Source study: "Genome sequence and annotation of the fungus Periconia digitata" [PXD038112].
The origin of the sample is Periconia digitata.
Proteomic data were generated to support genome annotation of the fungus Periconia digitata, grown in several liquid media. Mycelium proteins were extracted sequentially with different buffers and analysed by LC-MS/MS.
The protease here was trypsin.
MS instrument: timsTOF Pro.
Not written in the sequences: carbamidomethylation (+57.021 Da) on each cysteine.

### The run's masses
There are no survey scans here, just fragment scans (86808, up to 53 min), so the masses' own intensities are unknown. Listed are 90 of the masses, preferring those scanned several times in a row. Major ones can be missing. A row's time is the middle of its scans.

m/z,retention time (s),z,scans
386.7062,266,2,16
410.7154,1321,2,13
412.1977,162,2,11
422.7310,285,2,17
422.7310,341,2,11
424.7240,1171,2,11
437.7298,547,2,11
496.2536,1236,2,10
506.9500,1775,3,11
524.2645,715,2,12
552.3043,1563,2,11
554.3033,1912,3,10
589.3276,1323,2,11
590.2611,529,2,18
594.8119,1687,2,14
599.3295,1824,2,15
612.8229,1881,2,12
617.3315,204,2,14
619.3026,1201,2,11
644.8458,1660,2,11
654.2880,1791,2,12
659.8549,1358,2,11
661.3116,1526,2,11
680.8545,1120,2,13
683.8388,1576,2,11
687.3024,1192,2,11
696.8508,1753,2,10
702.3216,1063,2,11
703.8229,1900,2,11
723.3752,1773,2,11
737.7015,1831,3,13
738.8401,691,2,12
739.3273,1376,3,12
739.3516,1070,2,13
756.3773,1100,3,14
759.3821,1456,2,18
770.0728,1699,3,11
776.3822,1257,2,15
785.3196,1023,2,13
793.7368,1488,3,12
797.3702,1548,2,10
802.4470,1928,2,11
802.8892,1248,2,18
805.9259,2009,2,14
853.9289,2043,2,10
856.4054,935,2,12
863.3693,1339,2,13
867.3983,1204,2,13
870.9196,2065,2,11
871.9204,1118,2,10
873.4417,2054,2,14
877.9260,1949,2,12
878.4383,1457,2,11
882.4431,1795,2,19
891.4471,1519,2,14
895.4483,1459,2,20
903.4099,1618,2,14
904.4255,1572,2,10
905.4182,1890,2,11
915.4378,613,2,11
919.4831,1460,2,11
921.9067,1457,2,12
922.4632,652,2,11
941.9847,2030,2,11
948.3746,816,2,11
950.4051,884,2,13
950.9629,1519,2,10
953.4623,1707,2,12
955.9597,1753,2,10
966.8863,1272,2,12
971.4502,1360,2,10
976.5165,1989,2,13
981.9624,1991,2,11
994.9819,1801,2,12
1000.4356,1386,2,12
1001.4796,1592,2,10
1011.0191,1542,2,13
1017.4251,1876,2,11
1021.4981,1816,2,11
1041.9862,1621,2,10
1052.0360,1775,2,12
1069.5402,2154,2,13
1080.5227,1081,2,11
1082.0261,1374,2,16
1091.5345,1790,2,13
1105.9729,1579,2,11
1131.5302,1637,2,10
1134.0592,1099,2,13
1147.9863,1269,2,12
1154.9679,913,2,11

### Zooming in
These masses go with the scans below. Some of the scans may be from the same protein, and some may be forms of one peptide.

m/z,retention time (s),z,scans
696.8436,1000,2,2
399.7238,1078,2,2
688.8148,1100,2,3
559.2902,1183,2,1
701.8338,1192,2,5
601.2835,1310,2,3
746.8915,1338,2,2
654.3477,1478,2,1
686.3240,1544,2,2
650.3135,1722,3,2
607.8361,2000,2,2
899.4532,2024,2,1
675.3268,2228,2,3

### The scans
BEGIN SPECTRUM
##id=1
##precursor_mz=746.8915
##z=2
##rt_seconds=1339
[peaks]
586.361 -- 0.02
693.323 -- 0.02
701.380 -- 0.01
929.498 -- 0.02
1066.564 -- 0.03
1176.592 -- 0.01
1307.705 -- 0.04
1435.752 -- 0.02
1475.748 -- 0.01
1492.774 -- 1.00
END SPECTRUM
Peak identities: y5+ (586.361); y6+ +D (701.380); y8+ +EV (929.498); y9+ +H (1066.564); y11+ +LQ (1307.705); y12+ +Q (1435.752); b6+ (693.323); y10-H2O+ (1176.592); precursor+ (1492.774)
Call: GQLQHEVDLLGQR
Match confidence: 90%
Other candidates: none in contention

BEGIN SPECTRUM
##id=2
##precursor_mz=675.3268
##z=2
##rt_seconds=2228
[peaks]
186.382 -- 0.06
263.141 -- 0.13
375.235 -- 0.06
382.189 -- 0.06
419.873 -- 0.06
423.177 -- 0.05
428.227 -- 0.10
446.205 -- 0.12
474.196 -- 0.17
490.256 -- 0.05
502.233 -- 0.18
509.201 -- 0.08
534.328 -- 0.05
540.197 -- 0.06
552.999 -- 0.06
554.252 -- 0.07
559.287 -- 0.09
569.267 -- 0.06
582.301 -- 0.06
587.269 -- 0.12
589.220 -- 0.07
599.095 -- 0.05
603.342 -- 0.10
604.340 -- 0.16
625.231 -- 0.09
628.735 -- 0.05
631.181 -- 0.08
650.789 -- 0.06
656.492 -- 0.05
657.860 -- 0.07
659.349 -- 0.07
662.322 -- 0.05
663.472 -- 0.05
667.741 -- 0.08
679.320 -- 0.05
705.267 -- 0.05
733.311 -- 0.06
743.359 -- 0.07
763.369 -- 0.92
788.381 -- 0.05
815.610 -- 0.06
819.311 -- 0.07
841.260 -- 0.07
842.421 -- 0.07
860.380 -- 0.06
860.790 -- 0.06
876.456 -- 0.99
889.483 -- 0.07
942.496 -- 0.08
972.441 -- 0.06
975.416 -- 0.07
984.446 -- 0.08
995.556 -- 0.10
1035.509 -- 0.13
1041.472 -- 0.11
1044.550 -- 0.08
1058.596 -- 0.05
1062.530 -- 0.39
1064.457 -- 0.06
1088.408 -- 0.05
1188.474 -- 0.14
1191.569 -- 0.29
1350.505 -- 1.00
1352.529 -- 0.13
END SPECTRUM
Peak identities: y3+ +LSR (375.235); y5+ +DI (603.342); y6+ +C (763.369); y6++ (382.189); y7+ +I (876.456); y8+ +W (1062.530); y9+ +E (1191.569); b4+ (474.196); b5+ +I (587.269); b8+ +CDI (975.416); b5-H2O+ (569.267); a5+ (559.287); internal ICDI (502.233)
Call: SAEWICDILSR
Match confidence: 98%
Other candidates: none in contention

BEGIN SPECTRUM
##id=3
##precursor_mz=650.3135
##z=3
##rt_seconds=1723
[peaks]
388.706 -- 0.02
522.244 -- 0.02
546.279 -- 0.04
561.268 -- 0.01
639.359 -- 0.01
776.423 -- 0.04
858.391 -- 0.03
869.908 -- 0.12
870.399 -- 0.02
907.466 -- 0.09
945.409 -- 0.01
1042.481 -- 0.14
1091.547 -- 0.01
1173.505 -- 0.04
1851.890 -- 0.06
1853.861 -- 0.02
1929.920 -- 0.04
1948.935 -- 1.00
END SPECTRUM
Peak identities: y4+ (561.268); y7+ +PAE (858.391); y8+ +S (945.409); y9+ +P (1042.481); y10+ +M (1173.505); y15++ (869.908); y16+ +L (1851.890); b6+ (639.359); b7+ +H (776.423); b8+ +M (907.466); b10+ +PS (1091.547); b10++ (546.279); precursor+ (1948.935)
Call: PLDTVLHMPSPAEEEQR
Match confidence: 99%
Other candidates: none in contention

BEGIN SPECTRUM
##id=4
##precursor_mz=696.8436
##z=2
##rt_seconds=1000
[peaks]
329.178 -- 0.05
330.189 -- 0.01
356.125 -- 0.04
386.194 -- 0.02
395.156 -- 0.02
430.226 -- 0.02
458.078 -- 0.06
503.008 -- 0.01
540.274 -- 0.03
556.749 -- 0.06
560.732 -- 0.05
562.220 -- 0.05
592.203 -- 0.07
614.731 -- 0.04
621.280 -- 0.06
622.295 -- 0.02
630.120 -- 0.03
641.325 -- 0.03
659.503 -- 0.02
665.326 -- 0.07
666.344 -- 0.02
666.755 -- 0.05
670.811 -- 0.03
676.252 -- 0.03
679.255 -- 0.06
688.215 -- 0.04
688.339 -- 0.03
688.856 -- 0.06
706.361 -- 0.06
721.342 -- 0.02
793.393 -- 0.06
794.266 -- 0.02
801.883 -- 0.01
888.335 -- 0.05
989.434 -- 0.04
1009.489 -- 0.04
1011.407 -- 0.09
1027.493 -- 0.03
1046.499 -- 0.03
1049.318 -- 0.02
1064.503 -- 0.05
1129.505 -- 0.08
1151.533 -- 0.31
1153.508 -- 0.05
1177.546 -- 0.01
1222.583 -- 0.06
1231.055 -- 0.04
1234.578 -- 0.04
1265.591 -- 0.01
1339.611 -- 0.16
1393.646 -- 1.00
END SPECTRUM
Peak identities: y9+ (1064.503); y10+ +S (1151.533); y11+ +A (1222.583); b4+ (329.178); y9-H2O+ (1046.499); precursor-NH3++ (688.339)
Call: GLASFNSNAQQQK
Match confidence: 60%
Other candidates: none in contention

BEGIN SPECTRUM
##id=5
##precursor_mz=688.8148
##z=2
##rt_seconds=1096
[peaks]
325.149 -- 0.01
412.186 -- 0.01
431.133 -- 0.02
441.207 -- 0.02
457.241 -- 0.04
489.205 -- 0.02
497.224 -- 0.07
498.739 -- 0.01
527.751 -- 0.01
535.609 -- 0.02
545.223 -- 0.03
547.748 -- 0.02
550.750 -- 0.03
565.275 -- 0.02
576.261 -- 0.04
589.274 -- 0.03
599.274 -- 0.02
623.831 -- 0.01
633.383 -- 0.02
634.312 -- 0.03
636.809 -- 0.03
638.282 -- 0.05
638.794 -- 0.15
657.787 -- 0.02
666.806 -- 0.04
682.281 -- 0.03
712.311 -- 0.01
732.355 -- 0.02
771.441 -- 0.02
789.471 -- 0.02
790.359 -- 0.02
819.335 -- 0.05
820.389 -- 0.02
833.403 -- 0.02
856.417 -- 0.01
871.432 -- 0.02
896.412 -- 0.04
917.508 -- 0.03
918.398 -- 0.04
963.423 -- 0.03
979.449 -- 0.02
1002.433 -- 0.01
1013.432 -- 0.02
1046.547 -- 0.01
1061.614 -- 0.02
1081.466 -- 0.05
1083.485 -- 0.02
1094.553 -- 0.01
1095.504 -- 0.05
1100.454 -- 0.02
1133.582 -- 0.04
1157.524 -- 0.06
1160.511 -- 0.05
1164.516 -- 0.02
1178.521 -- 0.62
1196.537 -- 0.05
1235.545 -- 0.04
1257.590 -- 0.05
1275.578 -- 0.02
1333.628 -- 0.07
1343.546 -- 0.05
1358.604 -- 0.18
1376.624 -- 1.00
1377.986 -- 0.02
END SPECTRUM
Peak identities: y4+ (545.223); y5+ +H (682.281); y6+ +H (819.335); y7+ +V (918.398); y8+ +Y (1081.466); y9+ +P (1178.521); y10+ +P (1275.578); y10++ (638.282); b9++ (547.748); y9-H2O+ (1160.511); y10-H2O+ (1257.590); b4-H2O+ (441.207); b10-H2O++ (589.274); precursor+ (1376.624); internal PPYV (457.241)
Call: TPPYVHHFDTY
Match confidence: 99%
Other candidates: none in contention

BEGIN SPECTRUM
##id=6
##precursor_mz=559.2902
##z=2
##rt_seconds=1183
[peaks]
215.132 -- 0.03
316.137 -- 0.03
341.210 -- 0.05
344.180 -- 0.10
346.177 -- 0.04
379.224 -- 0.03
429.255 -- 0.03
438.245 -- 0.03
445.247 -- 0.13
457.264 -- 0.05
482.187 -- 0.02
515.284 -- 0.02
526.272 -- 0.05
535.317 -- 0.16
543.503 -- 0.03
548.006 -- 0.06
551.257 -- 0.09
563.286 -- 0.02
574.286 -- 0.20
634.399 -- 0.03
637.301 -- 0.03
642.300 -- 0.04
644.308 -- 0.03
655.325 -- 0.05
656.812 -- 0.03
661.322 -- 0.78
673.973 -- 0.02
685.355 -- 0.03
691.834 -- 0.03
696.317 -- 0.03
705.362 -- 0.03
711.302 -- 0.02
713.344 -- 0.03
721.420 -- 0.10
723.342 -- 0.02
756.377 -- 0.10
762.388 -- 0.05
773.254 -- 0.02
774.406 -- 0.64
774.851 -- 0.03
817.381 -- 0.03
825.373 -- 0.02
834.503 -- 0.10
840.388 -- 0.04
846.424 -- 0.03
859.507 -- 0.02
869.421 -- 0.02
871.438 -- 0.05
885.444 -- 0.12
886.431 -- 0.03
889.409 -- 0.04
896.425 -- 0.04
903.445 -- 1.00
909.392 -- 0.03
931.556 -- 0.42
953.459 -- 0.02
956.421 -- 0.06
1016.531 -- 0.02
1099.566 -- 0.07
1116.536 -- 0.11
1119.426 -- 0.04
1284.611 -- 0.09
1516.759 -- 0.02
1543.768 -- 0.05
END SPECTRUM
Peak identities: y3+ +GNR (346.177); y4+ +V (445.247); y5+ +E (574.286); y6+ +S (661.322); y7+ +L (774.406); y8+ +E (903.445); y9+ +L (1016.531); b3+ +TLE (344.180); b4+ +L (457.264); y8-H2O+ (885.444); y8-NH3+ (886.431); b6-H2O+ (655.325)
Call: TLELSEVGNR
Match confidence: 99%
Other candidates: none in contention

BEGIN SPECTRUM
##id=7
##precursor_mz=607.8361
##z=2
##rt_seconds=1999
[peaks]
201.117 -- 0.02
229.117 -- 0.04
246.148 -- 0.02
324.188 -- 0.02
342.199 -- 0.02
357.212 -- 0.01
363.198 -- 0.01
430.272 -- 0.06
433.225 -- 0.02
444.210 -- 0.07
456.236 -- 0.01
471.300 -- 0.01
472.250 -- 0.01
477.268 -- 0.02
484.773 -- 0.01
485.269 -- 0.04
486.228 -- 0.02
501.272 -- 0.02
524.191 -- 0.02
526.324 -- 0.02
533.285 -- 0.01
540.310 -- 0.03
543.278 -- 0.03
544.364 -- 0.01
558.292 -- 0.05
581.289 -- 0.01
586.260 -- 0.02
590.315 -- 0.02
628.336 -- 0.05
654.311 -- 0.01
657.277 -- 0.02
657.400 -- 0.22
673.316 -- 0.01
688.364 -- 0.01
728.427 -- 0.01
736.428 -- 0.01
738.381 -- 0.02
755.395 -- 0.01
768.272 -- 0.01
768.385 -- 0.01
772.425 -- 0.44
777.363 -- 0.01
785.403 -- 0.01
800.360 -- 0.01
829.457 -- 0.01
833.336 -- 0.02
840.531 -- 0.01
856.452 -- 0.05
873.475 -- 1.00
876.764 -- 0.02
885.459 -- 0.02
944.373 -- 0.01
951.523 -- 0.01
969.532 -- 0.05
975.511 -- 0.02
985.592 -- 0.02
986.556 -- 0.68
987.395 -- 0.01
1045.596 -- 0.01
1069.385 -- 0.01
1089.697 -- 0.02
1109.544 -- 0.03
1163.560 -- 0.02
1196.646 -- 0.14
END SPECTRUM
Peak identities: y4+ (430.272); y6+ +NI (657.400); y7+ +D (772.425); y8+ +T (873.475); y9+ +L (986.556); b2+ +DI (229.117); b3+ +L (342.199); b7+ (785.403); b8+ +A (856.452); b9+ +L (969.532); y5-NH3+ (526.324); y7-NH3+ (755.395); y9-H2O++ (484.773); y9-NH3++ (485.269); b3-H2O+ (324.188); b6-H2O+ (654.311); b7-NH3+ (768.385); b9-H2O+ (951.523)
Call: DILTDNIALAR
Match confidence: 99%
Other candidates: none in contention

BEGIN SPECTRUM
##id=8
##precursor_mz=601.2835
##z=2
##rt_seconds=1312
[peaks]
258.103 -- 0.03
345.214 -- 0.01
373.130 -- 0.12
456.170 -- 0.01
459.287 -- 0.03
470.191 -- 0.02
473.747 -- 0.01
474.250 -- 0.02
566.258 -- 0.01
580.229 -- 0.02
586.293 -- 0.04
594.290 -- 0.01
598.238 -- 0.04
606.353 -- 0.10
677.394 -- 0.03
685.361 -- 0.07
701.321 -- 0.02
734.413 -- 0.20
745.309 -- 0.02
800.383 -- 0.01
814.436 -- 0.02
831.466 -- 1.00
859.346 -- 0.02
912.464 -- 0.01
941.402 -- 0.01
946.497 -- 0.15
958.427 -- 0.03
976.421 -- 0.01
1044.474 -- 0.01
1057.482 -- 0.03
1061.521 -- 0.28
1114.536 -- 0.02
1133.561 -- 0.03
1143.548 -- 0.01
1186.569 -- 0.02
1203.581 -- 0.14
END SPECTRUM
Peak identities: none
Call: not identified

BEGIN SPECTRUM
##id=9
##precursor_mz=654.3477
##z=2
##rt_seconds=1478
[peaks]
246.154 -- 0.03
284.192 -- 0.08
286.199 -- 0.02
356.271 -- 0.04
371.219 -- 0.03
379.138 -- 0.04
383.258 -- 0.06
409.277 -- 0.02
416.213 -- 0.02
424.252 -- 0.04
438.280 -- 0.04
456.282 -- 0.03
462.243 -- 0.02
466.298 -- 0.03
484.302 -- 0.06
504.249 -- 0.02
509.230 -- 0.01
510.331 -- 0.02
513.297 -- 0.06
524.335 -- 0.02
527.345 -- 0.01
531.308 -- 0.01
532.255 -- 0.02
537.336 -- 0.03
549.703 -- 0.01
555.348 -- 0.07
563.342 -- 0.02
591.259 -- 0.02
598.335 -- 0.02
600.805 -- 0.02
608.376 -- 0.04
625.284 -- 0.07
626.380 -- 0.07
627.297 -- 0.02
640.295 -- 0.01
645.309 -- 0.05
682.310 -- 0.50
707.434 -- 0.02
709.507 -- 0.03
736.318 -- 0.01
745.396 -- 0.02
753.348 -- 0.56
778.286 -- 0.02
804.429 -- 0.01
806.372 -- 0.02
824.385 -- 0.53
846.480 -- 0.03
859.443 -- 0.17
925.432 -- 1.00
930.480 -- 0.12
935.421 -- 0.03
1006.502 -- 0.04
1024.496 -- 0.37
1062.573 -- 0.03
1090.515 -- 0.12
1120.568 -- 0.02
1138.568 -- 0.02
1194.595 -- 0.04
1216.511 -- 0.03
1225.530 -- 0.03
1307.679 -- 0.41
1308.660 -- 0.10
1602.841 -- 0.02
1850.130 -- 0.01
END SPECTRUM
Peak identities: y2+ +AR (246.154); y5+ +YTD (625.284); y6+ +G (682.310); y7+ +A (753.348); y8+ +A (824.385); y9+ +T (925.432); y10+ +V (1024.496); y12+ +GI (1194.595); b3+ +IGI (284.192); b4+ +V (383.258); b5+ +T (484.302); b6+ +A (555.348); b7+ +A (626.380); b9+ +GY (846.480); y7-NH3+ (736.318); y8-H2O+ (806.372); y10-H2O+ (1006.502); y10-NH3++ (504.249); y11-NH3+ (1120.568); b5-H2O+ (466.298); b6-H2O+ (537.336); b7-H2O+ (608.376); precursor+ (1307.679)
Call: IGIVTAAGYTDAR
Match confidence: 99%
Other candidates: none in contention
Looks chimeric with: AFCAGGDVAELAK, charge 2, m/z 654.81; its peaks: b3+ (379.138); y5+ (531.308); y9+ (859.443); y10+ (930.480); y11+ (1090.515)

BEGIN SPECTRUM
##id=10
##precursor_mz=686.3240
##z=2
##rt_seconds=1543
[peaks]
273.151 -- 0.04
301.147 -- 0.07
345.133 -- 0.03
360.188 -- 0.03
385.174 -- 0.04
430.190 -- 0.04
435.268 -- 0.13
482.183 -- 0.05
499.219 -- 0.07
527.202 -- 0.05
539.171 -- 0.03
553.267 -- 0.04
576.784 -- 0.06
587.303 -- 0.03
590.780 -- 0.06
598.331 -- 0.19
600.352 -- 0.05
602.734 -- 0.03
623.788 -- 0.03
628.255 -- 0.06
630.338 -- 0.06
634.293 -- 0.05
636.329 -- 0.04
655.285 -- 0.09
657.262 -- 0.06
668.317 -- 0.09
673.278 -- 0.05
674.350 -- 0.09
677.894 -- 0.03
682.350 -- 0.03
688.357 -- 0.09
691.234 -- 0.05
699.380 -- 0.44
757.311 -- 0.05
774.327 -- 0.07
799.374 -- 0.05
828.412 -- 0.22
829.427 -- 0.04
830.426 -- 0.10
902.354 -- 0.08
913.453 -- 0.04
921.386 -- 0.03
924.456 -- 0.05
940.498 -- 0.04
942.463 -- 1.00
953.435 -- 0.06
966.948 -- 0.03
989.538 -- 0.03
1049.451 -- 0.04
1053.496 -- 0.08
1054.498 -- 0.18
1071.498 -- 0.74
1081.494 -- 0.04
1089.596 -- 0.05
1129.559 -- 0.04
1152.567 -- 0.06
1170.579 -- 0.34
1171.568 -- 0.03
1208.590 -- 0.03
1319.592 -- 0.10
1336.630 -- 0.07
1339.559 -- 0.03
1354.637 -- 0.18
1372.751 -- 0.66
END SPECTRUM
Peak identities: y3+ +LFR (435.268); y4+ +Y (598.331); y5+ +T (699.380); y6+ +E (828.412); y7+ +N (942.463); y8+ +E (1071.498); y9+ +V (1170.579); b3+ +SNV (301.147); b4+ +E (430.190); b6+ +NE (673.278); b7+ +T (774.327); y5-NH3+ (682.350); y7-H2O+ (924.456); y8-H2O+ (1053.496); y8-NH3+ (1054.498); y9-H2O+ (1152.567); y9-H2O++ (576.784); y10-NH3++ (634.293); b5-NH3+ (527.202); b7-NH3+ (757.311); a3+ (273.151)
Call: SNVENETYLFR
Match confidence: 99%
Other candidates: none in contention

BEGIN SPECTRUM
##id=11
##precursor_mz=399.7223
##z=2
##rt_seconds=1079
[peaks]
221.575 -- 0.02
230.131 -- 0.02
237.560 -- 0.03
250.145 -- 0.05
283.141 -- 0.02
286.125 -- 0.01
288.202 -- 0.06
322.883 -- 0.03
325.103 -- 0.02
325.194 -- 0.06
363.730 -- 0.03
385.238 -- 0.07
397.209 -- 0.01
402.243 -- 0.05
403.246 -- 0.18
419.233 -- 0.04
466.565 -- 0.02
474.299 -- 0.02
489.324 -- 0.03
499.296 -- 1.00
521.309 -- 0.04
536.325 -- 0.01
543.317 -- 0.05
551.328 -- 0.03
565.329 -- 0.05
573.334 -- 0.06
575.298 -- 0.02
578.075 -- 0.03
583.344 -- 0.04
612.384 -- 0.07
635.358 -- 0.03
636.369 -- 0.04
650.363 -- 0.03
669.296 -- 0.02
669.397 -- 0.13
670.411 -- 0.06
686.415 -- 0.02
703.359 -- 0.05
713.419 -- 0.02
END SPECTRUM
Peak identities: none
Call: unidentified

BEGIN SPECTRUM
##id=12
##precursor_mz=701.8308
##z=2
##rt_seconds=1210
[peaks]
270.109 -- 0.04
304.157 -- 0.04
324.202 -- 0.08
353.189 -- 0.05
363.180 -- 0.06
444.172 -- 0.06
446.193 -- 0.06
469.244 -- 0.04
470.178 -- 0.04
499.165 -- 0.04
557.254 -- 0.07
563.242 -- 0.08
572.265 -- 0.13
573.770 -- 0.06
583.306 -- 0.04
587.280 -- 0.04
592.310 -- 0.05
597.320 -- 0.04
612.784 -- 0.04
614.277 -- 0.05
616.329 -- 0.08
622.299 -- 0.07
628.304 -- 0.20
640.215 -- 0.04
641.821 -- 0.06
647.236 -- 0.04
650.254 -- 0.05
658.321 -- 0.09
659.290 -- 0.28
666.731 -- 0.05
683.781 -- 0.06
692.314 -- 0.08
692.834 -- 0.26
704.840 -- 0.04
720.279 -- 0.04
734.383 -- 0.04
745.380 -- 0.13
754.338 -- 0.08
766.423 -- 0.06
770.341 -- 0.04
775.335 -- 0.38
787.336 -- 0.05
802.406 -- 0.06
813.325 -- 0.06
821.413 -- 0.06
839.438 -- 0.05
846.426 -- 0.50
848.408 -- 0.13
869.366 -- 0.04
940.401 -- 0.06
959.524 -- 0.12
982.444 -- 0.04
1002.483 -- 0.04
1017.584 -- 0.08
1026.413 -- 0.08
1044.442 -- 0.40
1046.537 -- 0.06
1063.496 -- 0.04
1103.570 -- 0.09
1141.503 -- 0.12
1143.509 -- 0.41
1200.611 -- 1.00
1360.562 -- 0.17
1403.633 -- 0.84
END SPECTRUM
Peak identities: y5+ (616.329); y6+ +E (745.380); y7+ +T (846.426); y8+ +L (959.524); y9+ +S (1046.537); y10+ +G (1103.570); y11+ +P (1200.611); y12++ +D (658.321); b5+ (444.172); b6+ +L (557.254); b8+ +TE (787.336); b10+ +EQ (1044.442); y11-NH3++ (592.310); b10-H2O+ (1026.413); precursor-H2O++ (692.834); internal DPG (270.109)
Call: SDPGSLTEEQLAR
Match confidence: 99%
Other candidates: none in contention

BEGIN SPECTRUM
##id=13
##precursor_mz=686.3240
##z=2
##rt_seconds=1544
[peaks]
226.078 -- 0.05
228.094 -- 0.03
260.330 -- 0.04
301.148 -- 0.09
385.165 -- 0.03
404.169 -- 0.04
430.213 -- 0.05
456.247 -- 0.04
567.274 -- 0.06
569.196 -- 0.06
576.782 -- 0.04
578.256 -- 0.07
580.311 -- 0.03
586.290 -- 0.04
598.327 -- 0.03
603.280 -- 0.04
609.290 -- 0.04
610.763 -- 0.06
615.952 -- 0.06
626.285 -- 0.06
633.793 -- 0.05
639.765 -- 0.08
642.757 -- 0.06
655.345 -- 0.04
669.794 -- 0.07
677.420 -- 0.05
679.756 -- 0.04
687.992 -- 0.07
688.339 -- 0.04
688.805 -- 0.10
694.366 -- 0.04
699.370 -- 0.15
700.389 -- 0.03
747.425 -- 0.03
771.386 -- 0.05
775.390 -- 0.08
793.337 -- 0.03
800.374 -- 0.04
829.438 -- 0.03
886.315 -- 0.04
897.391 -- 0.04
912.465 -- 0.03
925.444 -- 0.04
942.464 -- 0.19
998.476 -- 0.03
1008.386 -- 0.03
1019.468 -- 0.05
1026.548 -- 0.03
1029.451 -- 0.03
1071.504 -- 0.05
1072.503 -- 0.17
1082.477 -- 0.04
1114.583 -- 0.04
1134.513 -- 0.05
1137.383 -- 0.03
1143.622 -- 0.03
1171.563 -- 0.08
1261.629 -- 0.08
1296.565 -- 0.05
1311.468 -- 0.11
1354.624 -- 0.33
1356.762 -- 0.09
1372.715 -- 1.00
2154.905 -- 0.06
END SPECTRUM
Same precursor as scan 10 and at about the same time. Recurring here: scan 10's b3+, y4+, y5+, y7+ and y8+.
Peak identities: y4+ (598.327); y5+ +T (699.370); y7+ +NE (942.464); y8+ +E (1071.504); b3+ +SNV (301.148); y7-NH3+ (925.444); y9-H2O++ (576.782); y10-H2O++ (633.793)
Call: SNVENETYLFR
Match confidence: 90%
Other candidates: none in contention

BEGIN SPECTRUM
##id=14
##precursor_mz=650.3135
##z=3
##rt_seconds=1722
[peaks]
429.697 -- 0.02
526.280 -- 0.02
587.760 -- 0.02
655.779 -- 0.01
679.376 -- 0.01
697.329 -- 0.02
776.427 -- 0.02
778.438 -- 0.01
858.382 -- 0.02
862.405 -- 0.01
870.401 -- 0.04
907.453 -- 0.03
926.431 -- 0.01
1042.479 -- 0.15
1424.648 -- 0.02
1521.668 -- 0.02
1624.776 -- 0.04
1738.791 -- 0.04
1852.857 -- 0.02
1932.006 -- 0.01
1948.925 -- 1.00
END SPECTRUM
The same precursor as scan 3 and at about the same time. The peaks in common include that scan's b7+, b8+, y7+ and y9+.
Peak identities: y7+ (858.382); y7++ (429.697); y9+ +PS (1042.479); y11++ +HM (655.779); y15+ (1738.791); y16++ +L (926.431); b5+ (526.280); b7+ +LH (776.427); b8+ +M (907.453); precursor+ (1948.925)
Call: PLDTVLHMPSPAEEEQR
Match confidence: 90%
Other candidates: none in contention

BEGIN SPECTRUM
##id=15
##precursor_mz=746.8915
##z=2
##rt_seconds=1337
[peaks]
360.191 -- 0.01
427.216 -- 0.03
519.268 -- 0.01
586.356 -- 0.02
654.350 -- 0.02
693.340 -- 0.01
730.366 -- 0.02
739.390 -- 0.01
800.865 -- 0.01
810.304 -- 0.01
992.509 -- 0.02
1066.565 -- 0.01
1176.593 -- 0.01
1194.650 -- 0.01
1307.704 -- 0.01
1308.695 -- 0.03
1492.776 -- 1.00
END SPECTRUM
Same precursor as scan 1 and at about the same time. Recurring here: that scan's y5+, y9+ and y11+.
Peak identities: y5+ (586.356); y9+ (1066.565); y11+ +LQ (1307.704); y11++ (654.350); b6+ (693.340); y10-H2O+ (1176.593); precursor+ (1492.776)
Call: GQLQHEVDLLGQR
Match confidence: 90%
Other candidates: none in contention

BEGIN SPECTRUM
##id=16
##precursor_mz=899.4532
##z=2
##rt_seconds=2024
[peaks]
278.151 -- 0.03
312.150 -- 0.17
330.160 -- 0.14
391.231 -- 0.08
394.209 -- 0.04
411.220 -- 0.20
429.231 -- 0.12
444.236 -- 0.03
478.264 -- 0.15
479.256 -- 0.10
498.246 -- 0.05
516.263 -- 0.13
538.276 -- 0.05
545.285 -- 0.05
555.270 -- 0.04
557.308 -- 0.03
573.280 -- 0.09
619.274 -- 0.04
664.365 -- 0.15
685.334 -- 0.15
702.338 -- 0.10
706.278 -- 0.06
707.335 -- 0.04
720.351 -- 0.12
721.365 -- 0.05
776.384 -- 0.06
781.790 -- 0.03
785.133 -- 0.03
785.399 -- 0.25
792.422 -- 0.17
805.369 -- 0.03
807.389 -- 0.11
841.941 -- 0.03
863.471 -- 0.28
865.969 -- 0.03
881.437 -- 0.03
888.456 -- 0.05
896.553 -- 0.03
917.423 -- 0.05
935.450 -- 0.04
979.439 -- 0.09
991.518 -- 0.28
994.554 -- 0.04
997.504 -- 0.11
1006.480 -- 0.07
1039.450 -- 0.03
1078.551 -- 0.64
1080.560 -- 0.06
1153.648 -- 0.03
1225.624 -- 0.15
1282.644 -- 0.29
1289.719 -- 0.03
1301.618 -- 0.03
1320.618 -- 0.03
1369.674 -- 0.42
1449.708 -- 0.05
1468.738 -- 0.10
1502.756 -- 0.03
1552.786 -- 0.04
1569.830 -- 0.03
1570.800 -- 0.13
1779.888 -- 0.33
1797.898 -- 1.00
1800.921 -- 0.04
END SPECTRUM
Peak identities: y2+ +MK (278.151); y3+ +I (391.231); y4+ +S (478.264); y6+ +SV (664.365); y7+ +Q (792.422); y8+ +A (863.471); y9+ +Q (991.518); y10+ +S (1078.551); y11+ +F (1225.624); y12+ +G (1282.644); y13+ +S (1369.674); y13++ (685.334); y14+ +V (1468.738); y15++ +T (785.399); y16++ +L (841.941); b3+ +DLT (330.160); b4+ +V (429.231); b5+ +S (516.263); b6+ +G (573.280); b7+ +F (720.351); b8+ +S (807.389); b9+ +Q (935.450); b10+ +A (1006.480); b13+ +QSV (1320.618); y15-NH3+ (1552.786); y15-H2O++ (776.384); b3-H2O+ (312.150); b4-H2O+ (411.220); b5-H2O+ (498.246); b6-H2O+ (555.270); b7-H2O+ (702.338); b9-H2O+ (917.423); b15-H2O+ (1502.756); precursor+ (1797.898)
Call: DLTVSGFSQAQSVSIMK
Match confidence: 99%
Other candidates: none in contention

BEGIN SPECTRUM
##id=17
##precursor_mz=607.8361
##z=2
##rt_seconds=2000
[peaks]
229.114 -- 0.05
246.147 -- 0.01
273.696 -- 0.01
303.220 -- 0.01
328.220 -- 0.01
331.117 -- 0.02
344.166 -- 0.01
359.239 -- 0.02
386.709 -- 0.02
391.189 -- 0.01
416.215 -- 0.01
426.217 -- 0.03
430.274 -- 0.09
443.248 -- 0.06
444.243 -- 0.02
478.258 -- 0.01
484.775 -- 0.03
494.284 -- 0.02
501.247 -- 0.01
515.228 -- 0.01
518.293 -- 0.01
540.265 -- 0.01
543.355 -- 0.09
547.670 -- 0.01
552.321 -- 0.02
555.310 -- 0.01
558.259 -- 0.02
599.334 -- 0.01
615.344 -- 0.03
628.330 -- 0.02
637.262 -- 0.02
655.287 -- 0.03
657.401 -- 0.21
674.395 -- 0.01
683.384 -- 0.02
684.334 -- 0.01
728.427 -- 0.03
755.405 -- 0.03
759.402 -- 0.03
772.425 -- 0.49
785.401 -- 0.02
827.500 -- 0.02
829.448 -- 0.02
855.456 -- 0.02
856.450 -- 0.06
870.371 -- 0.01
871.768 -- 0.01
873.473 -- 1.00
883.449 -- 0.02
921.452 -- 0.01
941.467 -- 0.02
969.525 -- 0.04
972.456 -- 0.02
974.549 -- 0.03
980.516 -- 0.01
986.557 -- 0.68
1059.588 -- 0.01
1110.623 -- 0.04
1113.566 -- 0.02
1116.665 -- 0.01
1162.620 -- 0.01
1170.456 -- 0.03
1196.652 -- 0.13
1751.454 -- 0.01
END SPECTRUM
The same precursor as scan 7 and at about the same time. The peaks in common include scan 7's b2+, b7+, b9+, y4+, y6+, y7+, y8+ and y9+.
Peak identities: y3+ +LAR (359.239); y4+ +A (430.274); y5+ +I (543.355); y6+ +N (657.401); y7+ +D (772.425); y8+ +T (873.473); y9+ +L (986.557); b2+ +DI (229.114); b4+ +LT (443.248); b7+ +DNI (785.401); b9+ +AL (969.525); y7-NH3+ (755.405); y8-H2O+ (855.456); y9-H2O++ (484.775); b5-H2O+ (540.265); b6-NH3+ (655.287); internal ILT (328.220)
Call: DILTDNIALAR
Match confidence: 99%
Other candidates: none in contention

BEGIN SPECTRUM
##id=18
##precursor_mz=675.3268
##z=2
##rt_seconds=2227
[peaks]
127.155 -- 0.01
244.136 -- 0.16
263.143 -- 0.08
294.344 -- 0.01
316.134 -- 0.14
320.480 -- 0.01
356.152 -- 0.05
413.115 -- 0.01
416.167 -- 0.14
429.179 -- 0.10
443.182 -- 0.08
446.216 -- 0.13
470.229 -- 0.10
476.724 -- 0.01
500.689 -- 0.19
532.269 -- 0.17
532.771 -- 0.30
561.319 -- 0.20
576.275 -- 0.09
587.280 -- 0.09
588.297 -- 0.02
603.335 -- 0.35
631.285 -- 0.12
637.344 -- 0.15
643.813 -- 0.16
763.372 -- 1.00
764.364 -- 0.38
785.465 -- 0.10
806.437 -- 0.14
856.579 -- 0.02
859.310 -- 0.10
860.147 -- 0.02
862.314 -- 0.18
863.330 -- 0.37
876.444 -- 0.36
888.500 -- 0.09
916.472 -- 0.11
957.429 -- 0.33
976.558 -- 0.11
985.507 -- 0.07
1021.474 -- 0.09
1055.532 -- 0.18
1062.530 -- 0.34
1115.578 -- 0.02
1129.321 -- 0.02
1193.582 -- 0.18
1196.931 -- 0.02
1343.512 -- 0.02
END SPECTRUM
Same precursor as scan 2 and at about the same time. Shared peaks include that scan's b5+, y5+, y6+, y7+ and y8+.
Peak identities: y5+ (603.335); y6+ +C (763.372); y7+ +I (876.444); y8+ +W (1062.530); b5+ (587.280); y2-H2O+ (244.136); b8-H2O+ (957.429)
Call: SAEWICDILSR
Match confidence: 90%
Other candidates: none in contention

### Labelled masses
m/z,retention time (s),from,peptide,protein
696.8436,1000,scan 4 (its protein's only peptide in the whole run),GLASFNSNAQQQK (uncertain),"Glycoside hydrolase family 76 protein (A0A9W4U2C0), if the peptide is right (rests on one peptide)"
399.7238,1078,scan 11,no label,-
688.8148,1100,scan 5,TPPYVHHFDTY,Uncharacterized protein (A0A9W4UCM3)
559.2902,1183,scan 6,TLELSEVGNR,IMP-specific 5'-nucleotidase 1 (A0A9W4UT37)
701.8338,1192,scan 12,SDPGSLTEEQLAR,Uncharacterized protein (A0A9W4UVX1)
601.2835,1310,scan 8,no label,-
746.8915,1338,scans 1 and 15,GQLQHEVDLLGQR,Uncharacterized protein (A0A9W4UCM3)
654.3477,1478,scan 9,IGIVTAAGYTDAR,IMP-specific 5'-nucleotidase 1 (A0A9W4UT37)
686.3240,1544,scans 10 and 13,SNVENETYLFR,Uncharacterized protein (A0A9W4UCM3)
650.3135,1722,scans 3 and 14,PLDTVLHMPSPAEEEQR,Uncharacterized protein (A0A9W4UCM3)
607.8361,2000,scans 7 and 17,DILTDNIALAR,Uncharacterized protein (A0A9W4UCM3)
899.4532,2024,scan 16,DLTVSGFSQAQSVSIMK,Uncharacterized protein (A0A9W4UCM3)
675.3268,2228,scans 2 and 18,SAEWICDILSR,Uncharacterized protein (A0A9W4UVX1)

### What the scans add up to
- Scans 1, 3, 5, 7, 10, 13, 14, 15, 16 and 17: 6 peptides of Uncharacterized protein (PDIGIT_LOCUS6800, A0A9W4UCM3). These scans cover residues 146-162, 169-179, 184-200, 204-214, 221-231 and 257-269 of its 415 residues.
- Scans 2, 12 and 18: 2 peptides of Uncharacterized protein (PDIGIT_LOCUS15656, A0A9W4UVX1). These scans cover residues 247-259 and 330-340 of its 355 residues.
- Scans 6 and 9: 2 peptides of IMP-specific 5'-nucleotidase 1 (PDIGIT_LOCUS13407, A0A9W4UT37). These scans cover residues 123-135 and 259-268 of its 357 residues.